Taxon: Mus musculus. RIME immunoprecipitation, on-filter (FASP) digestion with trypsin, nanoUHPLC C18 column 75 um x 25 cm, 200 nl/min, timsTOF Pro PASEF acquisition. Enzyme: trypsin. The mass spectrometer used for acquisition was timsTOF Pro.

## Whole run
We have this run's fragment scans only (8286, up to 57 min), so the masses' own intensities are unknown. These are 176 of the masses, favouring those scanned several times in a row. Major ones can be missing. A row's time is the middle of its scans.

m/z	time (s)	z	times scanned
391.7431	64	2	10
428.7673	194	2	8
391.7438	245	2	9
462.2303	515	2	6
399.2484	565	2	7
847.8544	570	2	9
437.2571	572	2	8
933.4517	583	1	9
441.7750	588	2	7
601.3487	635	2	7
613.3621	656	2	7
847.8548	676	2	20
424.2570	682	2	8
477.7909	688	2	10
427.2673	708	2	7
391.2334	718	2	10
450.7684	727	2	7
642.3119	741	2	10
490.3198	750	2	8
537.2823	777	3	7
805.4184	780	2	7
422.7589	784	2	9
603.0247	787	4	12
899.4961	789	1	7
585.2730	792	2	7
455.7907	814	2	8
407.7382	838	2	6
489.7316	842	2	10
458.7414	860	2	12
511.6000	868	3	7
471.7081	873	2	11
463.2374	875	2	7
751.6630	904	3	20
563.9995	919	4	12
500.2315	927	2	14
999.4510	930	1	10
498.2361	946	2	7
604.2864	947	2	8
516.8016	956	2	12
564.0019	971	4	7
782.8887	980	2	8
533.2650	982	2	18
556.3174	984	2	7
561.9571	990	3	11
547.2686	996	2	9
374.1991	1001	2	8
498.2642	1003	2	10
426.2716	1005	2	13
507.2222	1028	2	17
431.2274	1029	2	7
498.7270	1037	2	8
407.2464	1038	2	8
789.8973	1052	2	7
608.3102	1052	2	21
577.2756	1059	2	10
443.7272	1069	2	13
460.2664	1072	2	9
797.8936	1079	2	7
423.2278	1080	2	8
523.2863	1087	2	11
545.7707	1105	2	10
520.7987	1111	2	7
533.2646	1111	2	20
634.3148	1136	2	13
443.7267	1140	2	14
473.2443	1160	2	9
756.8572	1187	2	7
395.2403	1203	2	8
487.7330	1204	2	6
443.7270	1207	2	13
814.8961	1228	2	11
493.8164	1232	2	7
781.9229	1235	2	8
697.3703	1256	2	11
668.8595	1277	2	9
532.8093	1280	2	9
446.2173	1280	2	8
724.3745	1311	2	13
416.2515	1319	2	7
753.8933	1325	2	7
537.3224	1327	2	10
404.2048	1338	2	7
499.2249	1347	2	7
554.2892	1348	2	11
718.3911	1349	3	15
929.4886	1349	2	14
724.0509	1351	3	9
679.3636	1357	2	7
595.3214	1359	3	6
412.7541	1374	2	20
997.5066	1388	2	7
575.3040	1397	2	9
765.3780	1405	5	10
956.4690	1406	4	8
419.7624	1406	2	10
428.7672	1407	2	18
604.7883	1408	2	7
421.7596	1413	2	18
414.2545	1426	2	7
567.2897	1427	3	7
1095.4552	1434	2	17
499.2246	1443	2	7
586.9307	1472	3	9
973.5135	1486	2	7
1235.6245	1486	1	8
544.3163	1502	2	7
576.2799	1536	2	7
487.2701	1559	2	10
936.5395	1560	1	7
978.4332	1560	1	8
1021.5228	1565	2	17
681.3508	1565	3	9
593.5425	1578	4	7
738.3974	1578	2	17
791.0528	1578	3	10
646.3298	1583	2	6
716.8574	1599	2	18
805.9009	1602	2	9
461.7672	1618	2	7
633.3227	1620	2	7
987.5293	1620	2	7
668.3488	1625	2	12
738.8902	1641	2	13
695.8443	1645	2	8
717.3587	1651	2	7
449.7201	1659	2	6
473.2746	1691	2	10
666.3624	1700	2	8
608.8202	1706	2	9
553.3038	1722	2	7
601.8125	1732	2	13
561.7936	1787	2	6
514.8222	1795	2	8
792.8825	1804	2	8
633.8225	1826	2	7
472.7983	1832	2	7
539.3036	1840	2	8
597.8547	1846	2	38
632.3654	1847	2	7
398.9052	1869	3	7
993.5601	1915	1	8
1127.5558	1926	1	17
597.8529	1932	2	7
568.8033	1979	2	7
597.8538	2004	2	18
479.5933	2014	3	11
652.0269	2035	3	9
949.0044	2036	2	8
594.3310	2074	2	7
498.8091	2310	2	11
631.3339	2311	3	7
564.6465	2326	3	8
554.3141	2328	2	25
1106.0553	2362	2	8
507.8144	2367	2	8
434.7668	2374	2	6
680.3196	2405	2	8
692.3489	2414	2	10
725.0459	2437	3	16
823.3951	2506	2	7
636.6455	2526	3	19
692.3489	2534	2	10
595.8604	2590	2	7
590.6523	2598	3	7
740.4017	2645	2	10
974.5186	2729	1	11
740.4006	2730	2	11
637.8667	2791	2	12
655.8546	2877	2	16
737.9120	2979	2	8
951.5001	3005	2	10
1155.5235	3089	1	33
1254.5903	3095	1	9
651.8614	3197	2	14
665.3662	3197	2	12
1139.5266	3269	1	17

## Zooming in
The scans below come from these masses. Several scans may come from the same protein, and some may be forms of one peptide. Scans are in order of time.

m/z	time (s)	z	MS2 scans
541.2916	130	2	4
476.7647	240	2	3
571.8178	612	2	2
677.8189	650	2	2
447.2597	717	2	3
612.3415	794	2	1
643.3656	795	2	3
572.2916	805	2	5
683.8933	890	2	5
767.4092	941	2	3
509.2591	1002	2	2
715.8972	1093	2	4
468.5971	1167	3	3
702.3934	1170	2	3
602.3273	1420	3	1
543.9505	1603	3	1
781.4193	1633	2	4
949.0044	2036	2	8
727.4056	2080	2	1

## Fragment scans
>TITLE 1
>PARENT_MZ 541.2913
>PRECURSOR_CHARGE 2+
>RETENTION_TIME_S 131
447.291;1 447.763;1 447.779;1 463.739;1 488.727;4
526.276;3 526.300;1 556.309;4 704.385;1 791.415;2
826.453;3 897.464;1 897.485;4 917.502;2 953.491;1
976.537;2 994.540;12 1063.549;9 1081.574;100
Likeliest peptide: SPANRPPASGK - 0.99
Peaks accounted for:
m/z 1081.57: precursor+
m/z 994.54: y10+
m/z 897.49: y9+
m/z 556.31: y6+
m/z 526.28: b5+
m/z 826.45: y8+
m/z 791.42: b8+
m/z 976.54: y10-H2O+

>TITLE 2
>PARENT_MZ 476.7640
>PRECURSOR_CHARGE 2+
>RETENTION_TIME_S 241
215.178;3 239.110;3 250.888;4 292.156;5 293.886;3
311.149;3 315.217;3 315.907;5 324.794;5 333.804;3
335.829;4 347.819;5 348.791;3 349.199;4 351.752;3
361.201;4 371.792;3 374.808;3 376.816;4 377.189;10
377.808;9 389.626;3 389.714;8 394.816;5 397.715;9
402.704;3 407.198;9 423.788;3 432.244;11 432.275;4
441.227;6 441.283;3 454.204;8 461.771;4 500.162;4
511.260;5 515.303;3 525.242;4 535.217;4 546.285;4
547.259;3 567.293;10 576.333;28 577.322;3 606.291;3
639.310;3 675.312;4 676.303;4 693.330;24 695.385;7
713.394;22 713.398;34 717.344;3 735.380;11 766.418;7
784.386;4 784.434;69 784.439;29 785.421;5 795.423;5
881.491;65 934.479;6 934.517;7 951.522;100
Likeliest peptide: APAHTSQLK - 0.99
Peaks accounted for:
m/z 784.43: y7+
m/z 881.49: y8+
m/z 576.33: y5+
m/z 693.33: b7+
m/z 713.39: y6+
m/z 432.24: y8-H2O++
m/z 377.19: b4+
m/z 454.20: int(HTSQ)
m/z 695.39: y6-H2O+
m/z 766.42: y7-H2O+
m/z 349.20: a4+
m/z 675.31: b7-H2O+
m/z 676.30: b7-NH3+
m/z 547.26: b6-H2O+

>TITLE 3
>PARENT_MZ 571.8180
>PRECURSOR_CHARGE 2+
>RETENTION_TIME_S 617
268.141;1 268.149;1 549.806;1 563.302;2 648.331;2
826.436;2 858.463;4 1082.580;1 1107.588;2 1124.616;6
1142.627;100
Likeliest peptide: QRPLTTEAAR - 0.90
Peaks accounted for:
m/z 1142.63: precursor+
m/z 858.46: y8+
m/z 826.44: b7+
m/z 563.30: precursor-NH3++
m/z 648.33: y6+
m/z 268.14: b2-NH3+

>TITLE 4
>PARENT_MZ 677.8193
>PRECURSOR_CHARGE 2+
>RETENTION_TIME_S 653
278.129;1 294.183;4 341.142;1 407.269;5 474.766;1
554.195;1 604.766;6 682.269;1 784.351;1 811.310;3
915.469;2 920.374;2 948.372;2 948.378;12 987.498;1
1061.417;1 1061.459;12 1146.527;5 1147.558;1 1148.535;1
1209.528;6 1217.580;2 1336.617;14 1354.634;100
Likeliest peptide: HAC[Carbamidomethyl]ANQEHIFK - 0.99
Peaks accounted for:
m/z 1354.63: precursor+
m/z 1061.46: b9+
m/z 604.77: b10++
m/z 407.27: y3+
m/z 1146.53: y9+
m/z 294.18: y2+
m/z 811.31: b7+
m/z 920.37: a8+
m/z 1217.58: y10+
m/z 915.47: y7+
m/z 948.37: b8+
m/z 682.27: b6+
m/z 341.14: a3+

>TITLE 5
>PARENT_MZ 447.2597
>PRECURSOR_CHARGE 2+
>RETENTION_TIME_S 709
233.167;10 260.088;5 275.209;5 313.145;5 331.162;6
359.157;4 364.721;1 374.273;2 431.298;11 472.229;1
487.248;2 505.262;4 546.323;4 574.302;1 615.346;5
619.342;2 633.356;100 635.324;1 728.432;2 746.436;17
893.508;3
Likeliest peptide: FIVSVSNK - 0.90
Peaks accounted for:
m/z 633.36: b6+
m/z 746.44: y7+
m/z 233.17: a2+
m/z 331.16: y3-NH3+
m/z 615.35: b6-H2O+
m/z 546.32: b5+
m/z 893.51: precursor+
m/z 728.43: y7-H2O+
m/z 364.72: y7-H2O++

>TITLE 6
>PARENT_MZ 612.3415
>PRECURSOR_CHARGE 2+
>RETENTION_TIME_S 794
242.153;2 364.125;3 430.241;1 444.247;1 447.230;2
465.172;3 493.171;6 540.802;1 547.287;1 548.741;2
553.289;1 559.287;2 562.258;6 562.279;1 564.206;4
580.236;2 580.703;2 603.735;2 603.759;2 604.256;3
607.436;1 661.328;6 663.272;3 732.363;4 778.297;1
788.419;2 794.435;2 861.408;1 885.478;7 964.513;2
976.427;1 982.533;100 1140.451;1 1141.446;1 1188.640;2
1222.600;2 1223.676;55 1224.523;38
Likeliest peptide: LQPPTKEPSAR - 0.99
Peaks accounted for:
m/z 982.53: y9+
m/z 1223.68: precursor+
m/z 885.48: y8+
m/z 242.15: b2+
m/z 788.42: y7+
m/z 794.44: b7+
m/z 964.51: y9-H2O+
m/z 559.29: y5+
m/z 430.24: y4+
m/z 547.29: y10-NH3++

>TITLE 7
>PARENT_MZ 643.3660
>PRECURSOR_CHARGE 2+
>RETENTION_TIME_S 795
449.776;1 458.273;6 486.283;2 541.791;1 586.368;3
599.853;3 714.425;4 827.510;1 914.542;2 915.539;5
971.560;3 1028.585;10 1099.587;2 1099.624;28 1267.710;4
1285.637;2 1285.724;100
Likeliest peptide: SVAGGSLQKPVSR - 0.99
Peaks accounted for:
m/z 1285.72: precursor+
m/z 1099.62: y11+
m/z 1028.59: y10+
m/z 458.27: y4+
m/z 714.43: y6+
m/z 599.85: y12++
m/z 586.37: y5+
m/z 971.56: y9+
m/z 486.28: y9++
m/z 914.54: y8+
m/z 827.51: y7+

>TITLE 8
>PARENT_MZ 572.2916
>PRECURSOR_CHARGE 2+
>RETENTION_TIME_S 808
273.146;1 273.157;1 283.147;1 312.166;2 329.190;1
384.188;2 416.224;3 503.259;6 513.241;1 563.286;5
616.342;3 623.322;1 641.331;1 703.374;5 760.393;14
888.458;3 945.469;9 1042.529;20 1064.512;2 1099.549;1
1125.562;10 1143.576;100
Likeliest peptide: TPGQGSISSPGR - 0.99
Peaks accounted for:
m/z 1143.58: precursor+
m/z 1042.53: y11+
m/z 760.39: y8+
m/z 945.47: y10+
m/z 503.26: y5+
m/z 563.29: precursor-H2O++
m/z 703.37: y7+
m/z 616.34: y6+
m/z 888.46: y9+
m/z 416.22: y4+
m/z 384.19: b4+
m/z 312.17: y3-NH3+
m/z 329.19: y3+
m/z 641.33: b7+
m/z 623.32: b7-H2O+

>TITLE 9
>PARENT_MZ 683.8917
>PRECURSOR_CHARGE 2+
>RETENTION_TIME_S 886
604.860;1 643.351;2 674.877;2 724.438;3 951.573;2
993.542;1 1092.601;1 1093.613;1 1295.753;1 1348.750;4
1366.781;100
Likeliest peptide: ASSGIARPGPVVQK - 0.90
Peaks accounted for:
m/z 1366.78: precursor+
m/z 724.44: y7+
m/z 674.88: precursor-H2O++
m/z 643.35: b7+
m/z 951.57: y9+
m/z 993.54: b11+
m/z 604.86: y12++
m/z 1295.75: y13+
m/z 1093.61: b12+ isotope
m/z 1092.60: b12+

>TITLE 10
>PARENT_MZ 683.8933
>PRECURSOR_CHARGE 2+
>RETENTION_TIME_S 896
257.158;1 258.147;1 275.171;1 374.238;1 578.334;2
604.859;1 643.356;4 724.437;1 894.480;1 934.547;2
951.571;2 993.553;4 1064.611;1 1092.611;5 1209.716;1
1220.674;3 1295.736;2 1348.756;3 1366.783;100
The same precursor as scan 9 and at about the same time. The peaks in common include scan 9's b7+, b11+, b12+, y7+, y9+, y12++ and y13+.
Likeliest peptide: ASSGIARPGPVVQK - 0.99
Peaks accounted for:
m/z 1366.78: precursor+
m/z 1092.61: b12+
m/z 993.55: b11+
m/z 643.36: b7+
m/z 1220.67: b13+
m/z 1295.74: y13+
m/z 951.57: y9+
m/z 934.55: y9-NH3+
m/z 894.48: b10+
m/z 374.24: y3+
m/z 604.86: y12++
m/z 275.17: y2+
m/z 258.15: y2-NH3+
m/z 724.44: y7+

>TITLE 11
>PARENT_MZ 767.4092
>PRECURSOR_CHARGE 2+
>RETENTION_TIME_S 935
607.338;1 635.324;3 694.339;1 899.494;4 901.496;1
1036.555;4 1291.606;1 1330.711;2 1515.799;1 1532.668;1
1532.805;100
Likeliest peptide: GQQALHPTQTTVPR - 0.60
Peaks accounted for:
m/z 1036.56: y9+
m/z 899.49: y8+
m/z 635.32: b6+
m/z 1330.71: y12-H2O+

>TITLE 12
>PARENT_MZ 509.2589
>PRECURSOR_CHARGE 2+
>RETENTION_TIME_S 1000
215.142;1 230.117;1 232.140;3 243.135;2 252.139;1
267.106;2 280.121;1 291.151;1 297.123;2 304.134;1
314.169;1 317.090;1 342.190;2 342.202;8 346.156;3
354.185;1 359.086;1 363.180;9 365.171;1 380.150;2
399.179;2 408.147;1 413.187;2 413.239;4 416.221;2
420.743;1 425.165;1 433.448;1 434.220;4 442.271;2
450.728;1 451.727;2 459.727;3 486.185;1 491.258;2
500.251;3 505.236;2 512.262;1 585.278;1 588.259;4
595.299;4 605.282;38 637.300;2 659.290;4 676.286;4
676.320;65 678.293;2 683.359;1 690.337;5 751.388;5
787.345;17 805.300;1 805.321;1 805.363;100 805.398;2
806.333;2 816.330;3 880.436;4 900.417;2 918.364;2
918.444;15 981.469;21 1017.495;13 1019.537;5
Likeliest peptide: VLEANGAMGR - 0.99
Peaks accounted for:
m/z 805.36: y8+
m/z 676.32: y7+
m/z 605.28: y6+
m/z 787.35: y8-H2O+
m/z 918.44: y9+
m/z 363.18: y3+
m/z 342.20: b3+
m/z 588.26: y6-NH3+
m/z 434.22: y4+
m/z 659.29: y7-NH3+
m/z 413.24: b4+
m/z 459.73: y9++
m/z 346.16: y3-NH3+
m/z 500.25: precursor-H2O++
m/z 232.14: y2+
m/z 243.14: int(LE)
m/z 314.17: int(LEA)

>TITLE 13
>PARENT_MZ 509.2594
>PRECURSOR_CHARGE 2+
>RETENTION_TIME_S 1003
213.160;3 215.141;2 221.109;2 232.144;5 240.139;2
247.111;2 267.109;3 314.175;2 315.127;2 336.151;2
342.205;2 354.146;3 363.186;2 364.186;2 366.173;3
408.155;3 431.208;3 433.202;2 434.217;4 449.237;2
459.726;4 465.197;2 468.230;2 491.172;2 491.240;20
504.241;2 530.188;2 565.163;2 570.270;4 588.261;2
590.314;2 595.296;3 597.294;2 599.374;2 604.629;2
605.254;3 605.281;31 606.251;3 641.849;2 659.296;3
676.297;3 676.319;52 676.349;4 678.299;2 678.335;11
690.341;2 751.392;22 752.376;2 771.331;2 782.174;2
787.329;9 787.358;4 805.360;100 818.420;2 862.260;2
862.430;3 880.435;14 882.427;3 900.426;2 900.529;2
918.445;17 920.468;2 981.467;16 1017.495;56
Same precursor as scan 12 and at about the same time. The peaks in common include scan 12's b3+, y2+, y4+, y6+, y7+, y8+, y9+ and y9++.
Likeliest peptide: VLEANGAMGR - 0.99
Peaks accounted for:
m/z 805.36: y8+
m/z 676.32: y7+
m/z 605.28: y6+
m/z 491.24: y5+
m/z 918.45: y9+
m/z 232.14: y2+
m/z 434.22: y4+
m/z 787.36: y8-H2O+
m/z 459.73: y9++
m/z 213.16: b2+
m/z 659.30: y7-NH3+
m/z 342.21: b3+
m/z 900.43: y9-H2O+
m/z 588.26: y6-NH3+

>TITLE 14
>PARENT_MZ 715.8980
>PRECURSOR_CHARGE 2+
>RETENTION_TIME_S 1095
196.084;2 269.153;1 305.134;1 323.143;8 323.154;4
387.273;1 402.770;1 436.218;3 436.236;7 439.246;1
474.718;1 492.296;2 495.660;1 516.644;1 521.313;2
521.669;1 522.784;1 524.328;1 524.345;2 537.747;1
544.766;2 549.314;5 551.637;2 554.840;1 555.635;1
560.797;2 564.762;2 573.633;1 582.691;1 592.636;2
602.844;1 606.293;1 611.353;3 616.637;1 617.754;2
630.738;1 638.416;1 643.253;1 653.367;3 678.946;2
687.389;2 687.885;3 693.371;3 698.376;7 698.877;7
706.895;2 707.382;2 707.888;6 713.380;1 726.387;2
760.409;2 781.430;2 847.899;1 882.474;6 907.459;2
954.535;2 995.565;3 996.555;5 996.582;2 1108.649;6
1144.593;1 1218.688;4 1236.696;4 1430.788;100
Likeliest peptide: GHQLLTQEHVLR - 0.99
Peaks accounted for:
m/z 1430.79: precursor+
m/z 323.14: b3+
m/z 436.24: b4+
m/z 882.47: y7+
m/z 1108.65: y9+
m/z 549.31: b5+
m/z 1218.69: y10-H2O+
m/z 1236.70: y10+
m/z 995.57: y8+
m/z 653.37: y5+
m/z 687.89: y11++ isotope
m/z 706.90: precursor-H2O++
m/z 781.43: y6+
m/z 492.30: int(HQLL)
m/z 687.39: y11++
m/z 760.41: b7-H2O+
m/z 707.38: precursor-NH3++
m/z 907.46: b8+
m/z 387.27: y3+
m/z 524.33: y4+
m/z 305.13: b3-H2O+

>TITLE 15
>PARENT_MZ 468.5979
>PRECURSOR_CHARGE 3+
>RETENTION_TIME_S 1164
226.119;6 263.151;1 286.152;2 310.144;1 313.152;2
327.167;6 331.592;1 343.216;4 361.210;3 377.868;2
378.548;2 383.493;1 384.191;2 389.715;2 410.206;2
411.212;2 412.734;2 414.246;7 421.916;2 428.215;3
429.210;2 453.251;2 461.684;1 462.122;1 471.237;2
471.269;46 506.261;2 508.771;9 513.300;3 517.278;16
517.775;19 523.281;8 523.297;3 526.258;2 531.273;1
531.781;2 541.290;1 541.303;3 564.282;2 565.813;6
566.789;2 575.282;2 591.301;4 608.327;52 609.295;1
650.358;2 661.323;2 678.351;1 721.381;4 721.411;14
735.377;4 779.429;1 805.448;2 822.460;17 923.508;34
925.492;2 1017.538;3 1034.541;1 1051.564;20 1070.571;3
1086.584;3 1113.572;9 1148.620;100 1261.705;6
Likeliest peptide: AALPQTTIHGAPAR - 0.99
Peaks accounted for:
m/z 1148.62: y11+
m/z 608.33: y6+
m/z 471.27: y5+
m/z 923.51: y9+
m/z 1051.56: y10+
m/z 517.78: y10-NH3++
m/z 822.46: y8+
m/z 517.28: y10-H2O++
m/z 721.41: y7+
m/z 414.25: y4+
m/z 1261.71: y12+
m/z 565.81: y11-H2O++
m/z 327.17: int(PQT)
m/z 226.12: int(PQ)
m/z 591.30: y6-NH3+
m/z 541.30: int(PQTTI)
m/z 428.22: int(PQTT)
m/z 361.21: y7++
m/z 453.25: y9-H2O++
m/z 779.43: b8-NH3+
m/z 1034.54: y10-NH3+

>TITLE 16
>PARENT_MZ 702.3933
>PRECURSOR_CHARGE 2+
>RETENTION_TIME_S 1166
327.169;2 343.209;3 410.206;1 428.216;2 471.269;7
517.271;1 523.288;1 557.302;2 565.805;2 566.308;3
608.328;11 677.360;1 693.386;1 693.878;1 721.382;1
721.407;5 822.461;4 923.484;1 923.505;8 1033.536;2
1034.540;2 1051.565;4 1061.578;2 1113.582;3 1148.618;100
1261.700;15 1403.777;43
Same neutral mass as scan 15, at another charge and at about the same time. Recurring here: scan 15's y5+, y6+, y7+, y8+, y9+, y10+, y11+ and y12+.
Likeliest peptide: AALPQTTIHGAPAR - 0.99
Peaks accounted for:
m/z 1148.62: y11+
m/z 1403.78: precursor+
m/z 1261.70: y12+
m/z 608.33: y6+
m/z 923.51: y9+
m/z 471.27: y5+
m/z 721.41: y7+
m/z 1051.57: y10+
m/z 822.46: y8+
m/z 343.21: y3+
m/z 565.81: y11-H2O++
m/z 1034.54: y10-NH3+
m/z 428.22: int(PQTT)
m/z 327.17: int(PQT)
m/z 1061.58: b11+
m/z 693.88: precursor-NH3++
m/z 693.39: precursor-H2O++

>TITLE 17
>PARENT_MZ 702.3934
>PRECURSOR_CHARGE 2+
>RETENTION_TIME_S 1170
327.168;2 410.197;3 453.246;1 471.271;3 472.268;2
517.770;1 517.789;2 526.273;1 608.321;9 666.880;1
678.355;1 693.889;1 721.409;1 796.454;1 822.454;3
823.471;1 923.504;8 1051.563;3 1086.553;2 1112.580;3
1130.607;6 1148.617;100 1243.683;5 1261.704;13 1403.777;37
The same precursor as scan 16 and at about the same time. The peaks in common include scan 16's y5+, y6+, y7+, y8+, y9+, y10+, y11+ and y12+.
Likeliest peptide: AALPQTTIHGAPAR - 0.99
Peaks accounted for:
m/z 1148.62: y11+
m/z 1403.78: precursor+
m/z 1261.70: y12+
m/z 608.32: y6+
m/z 923.50: y9+
m/z 1130.61: y11-H2O+
m/z 1243.68: y12-H2O+
m/z 822.45: y8+
m/z 471.27: y5+
m/z 1051.56: y10+
m/z 327.17: int(PQT)
m/z 721.41: y7+
m/z 678.36: int(PQTTIH)
m/z 517.77: y10-NH3++
m/z 666.88: y13++
m/z 693.89: precursor-NH3++
m/z 796.45: b8+
m/z 453.25: y9-H2O++

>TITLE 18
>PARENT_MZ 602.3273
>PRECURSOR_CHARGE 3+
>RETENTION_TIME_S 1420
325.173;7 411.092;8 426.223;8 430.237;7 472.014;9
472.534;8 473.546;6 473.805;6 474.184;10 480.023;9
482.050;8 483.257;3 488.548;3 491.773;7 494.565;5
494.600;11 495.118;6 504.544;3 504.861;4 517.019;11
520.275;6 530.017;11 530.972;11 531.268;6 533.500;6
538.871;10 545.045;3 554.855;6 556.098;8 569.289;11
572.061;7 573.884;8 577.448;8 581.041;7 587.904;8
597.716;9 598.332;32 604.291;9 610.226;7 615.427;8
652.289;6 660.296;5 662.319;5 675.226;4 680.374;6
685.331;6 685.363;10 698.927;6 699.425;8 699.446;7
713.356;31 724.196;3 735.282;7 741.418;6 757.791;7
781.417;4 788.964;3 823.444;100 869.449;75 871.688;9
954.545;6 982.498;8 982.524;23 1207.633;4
Likeliest peptide: SRAPATEVGLPQPAPSAR - 0.90
Peaks accounted for:
m/z 823.44: y8+
m/z 869.45: b9+
m/z 598.33: y6+
m/z 713.36: b7+
m/z 982.52: b10+
m/z 685.36: a7+
m/z 426.22: b9-H2O++
m/z 430.24: y4+
m/z 491.77: b10++
m/z 781.42: y16++
m/z 1207.63: b12+
m/z 483.26: b10-NH3++

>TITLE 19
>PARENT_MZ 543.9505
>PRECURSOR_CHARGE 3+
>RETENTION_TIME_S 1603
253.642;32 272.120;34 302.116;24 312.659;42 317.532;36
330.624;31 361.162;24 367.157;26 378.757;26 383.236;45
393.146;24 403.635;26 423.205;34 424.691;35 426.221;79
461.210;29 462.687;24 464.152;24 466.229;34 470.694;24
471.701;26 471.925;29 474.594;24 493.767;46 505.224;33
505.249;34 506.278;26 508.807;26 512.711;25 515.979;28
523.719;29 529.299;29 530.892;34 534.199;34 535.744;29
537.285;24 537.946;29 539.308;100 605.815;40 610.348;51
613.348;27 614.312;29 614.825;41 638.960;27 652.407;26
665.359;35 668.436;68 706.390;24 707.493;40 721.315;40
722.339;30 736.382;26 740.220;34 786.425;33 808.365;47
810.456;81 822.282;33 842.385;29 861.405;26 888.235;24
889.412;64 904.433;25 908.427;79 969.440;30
Likeliest peptide: TDGKGDFVSLALHNR - 0.90
Peaks accounted for:
m/z 539.31: y4+
m/z 810.46: y7+
m/z 426.22: y3+
m/z 889.41: b9-H2O+
m/z 610.35: y5+
m/z 614.83: y11++
m/z 605.82: y11-H2O++
m/z 721.32: b7+
m/z 471.93: y13+++
m/z 537.95: precursor-H2O+++
m/z 361.16: b7++

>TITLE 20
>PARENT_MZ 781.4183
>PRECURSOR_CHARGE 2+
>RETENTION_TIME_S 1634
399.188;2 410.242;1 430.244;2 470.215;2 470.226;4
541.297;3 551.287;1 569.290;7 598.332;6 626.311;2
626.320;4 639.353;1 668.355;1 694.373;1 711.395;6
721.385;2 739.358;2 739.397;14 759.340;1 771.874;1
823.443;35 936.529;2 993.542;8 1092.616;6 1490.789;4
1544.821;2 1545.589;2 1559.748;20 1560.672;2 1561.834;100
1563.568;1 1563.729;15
Compared with scan 18, this peptide measures about 243.14 Da lighter. The peaks in common include scan 18's y4+, y6+ and y8+. Shifted by that mass: scan 18's b7+ to 470.23 (b5+ here), b9+ to 626.31 (b7+ here), b10+ to 739.40 (b8+ here).
Likeliest peptide: APATEVGLPQPAPSAR - 0.90
Peaks accounted for:
m/z 1561.83: precursor+
m/z 823.44: y8+
m/z 739.40: b8+
m/z 993.54: y10+
m/z 569.29: b6+
m/z 598.33: y6+
m/z 1092.62: y11+
m/z 470.23: b5+
m/z 1490.79: y15+
m/z 541.30: a6+
m/z 430.24: y4+
m/z 399.19: int(PATE)
m/z 626.31: b7+
m/z 721.39: b8-H2O+
m/z 936.53: y9+
m/z 551.29: b6-H2O+

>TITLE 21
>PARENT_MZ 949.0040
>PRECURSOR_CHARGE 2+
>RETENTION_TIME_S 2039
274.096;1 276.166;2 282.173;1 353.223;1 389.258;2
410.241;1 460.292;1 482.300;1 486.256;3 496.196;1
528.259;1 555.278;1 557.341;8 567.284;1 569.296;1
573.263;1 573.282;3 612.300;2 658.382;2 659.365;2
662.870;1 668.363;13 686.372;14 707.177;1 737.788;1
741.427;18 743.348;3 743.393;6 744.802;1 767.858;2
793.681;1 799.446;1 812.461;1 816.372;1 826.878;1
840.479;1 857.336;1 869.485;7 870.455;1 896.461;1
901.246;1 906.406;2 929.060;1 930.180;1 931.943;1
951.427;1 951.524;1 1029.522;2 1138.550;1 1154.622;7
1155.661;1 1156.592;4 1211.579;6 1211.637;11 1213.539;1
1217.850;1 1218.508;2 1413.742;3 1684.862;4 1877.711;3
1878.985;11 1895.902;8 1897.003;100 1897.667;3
Likeliest peptide: VLSADSLGPTSGAPSPAITR - 0.99
Peaks accounted for:
m/z 1897.00: precursor+
m/z 741.43: y7+
m/z 686.37: b7+
m/z 668.36: b7-H2O+
m/z 1211.64: y13+
m/z 557.34: y5+
m/z 1154.62: y12+
m/z 869.49: y9+
m/z 743.39: b8+
m/z 1684.86: y18+
m/z 1156.59: b13+
m/z 486.26: b5+
m/z 573.28: b6+
m/z 276.17: y2+
m/z 658.38: a7+
m/z 389.26: y3+
m/z 555.28: b6-H2O+
m/z 812.46: y8+
m/z 460.29: y4+
m/z 569.30: y12-NH3++
m/z 662.87: y14++
m/z 353.22: b4-H2O+

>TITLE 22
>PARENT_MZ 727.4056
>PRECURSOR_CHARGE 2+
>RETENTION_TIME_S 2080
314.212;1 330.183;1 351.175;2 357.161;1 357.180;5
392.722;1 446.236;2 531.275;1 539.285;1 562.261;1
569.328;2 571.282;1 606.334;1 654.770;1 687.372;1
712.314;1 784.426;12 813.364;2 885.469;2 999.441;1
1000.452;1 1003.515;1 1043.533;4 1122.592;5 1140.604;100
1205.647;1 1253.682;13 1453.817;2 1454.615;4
Likeliest peptide: SLIPSATPQLSPSR - 0.99
Peaks accounted for:
m/z 1140.60: y11+
m/z 1253.68: y12+
m/z 784.43: y7+
m/z 1122.59: y11-H2O+
m/z 1043.53: y10+
m/z 446.24: y4+
m/z 569.33: b6+
m/z 885.47: y8+
m/z 392.72: y7++
m/z 687.37: y6+
m/z 314.21: b3+

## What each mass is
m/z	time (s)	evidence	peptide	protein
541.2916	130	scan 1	SPANRPPASGK	Prr36
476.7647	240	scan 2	APAHTSQLK	Prr36
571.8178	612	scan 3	QRPLTTEAAR	Prr36
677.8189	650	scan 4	HAC[Carbamidomethyl]ANQEHIFK	Agrn
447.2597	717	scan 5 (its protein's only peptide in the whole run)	FIVSVSNK	Fstl4 (rests on one peptide)
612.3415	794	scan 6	LQPPTKEPSAR	Prr36
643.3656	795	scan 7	SVAGGSLQKPVSR	Prr36
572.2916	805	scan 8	TPGQGSISSPGR	Prr36
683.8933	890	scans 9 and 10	ASSGIARPGPVVQK	Prr36
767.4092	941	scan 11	GQQALHPTQTTVPR (uncertain)	Prr36, if the peptide is right
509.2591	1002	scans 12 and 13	VLEANGAMGR	Prr36
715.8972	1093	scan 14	GHQLLTQEHVLR	Agrn
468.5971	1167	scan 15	AALPQTTIHGAPAR	Prr36
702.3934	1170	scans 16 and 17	AALPQTTIHGAPAR	Prr36
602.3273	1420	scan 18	SRAPATEVGLPQPAPSAR	Prr36
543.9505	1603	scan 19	TDGKGDFVSLALHNR	Agrn
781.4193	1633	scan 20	APATEVGLPQPAPSAR	Prr36
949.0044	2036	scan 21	VLSADSLGPTSGAPSPAITR	Prr36
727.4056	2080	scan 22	SLIPSATPQLSPSR	Prr36

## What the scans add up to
- Scans 1, 2, 3, 6, 7, 8, 9, 10, 12, 13, 15, 16, 17, 18, 20, 21 and 22: 13 peptides of Proline rich 36 (Prr36, E9PV26). These scans cover residues 46-55, 100-113, 121-131, 139-164, 166-176, 195-214, 216-243, 265-291 and 302-310 of its 1098 residues. Scan 11 may belong here too.
- Scans 4, 14 and 19: 3 peptides of Agrin (Agrn, A2ASQ1). These scans cover residues 196-206, 1566-1580 and 1681-1692 of its 1950 residues.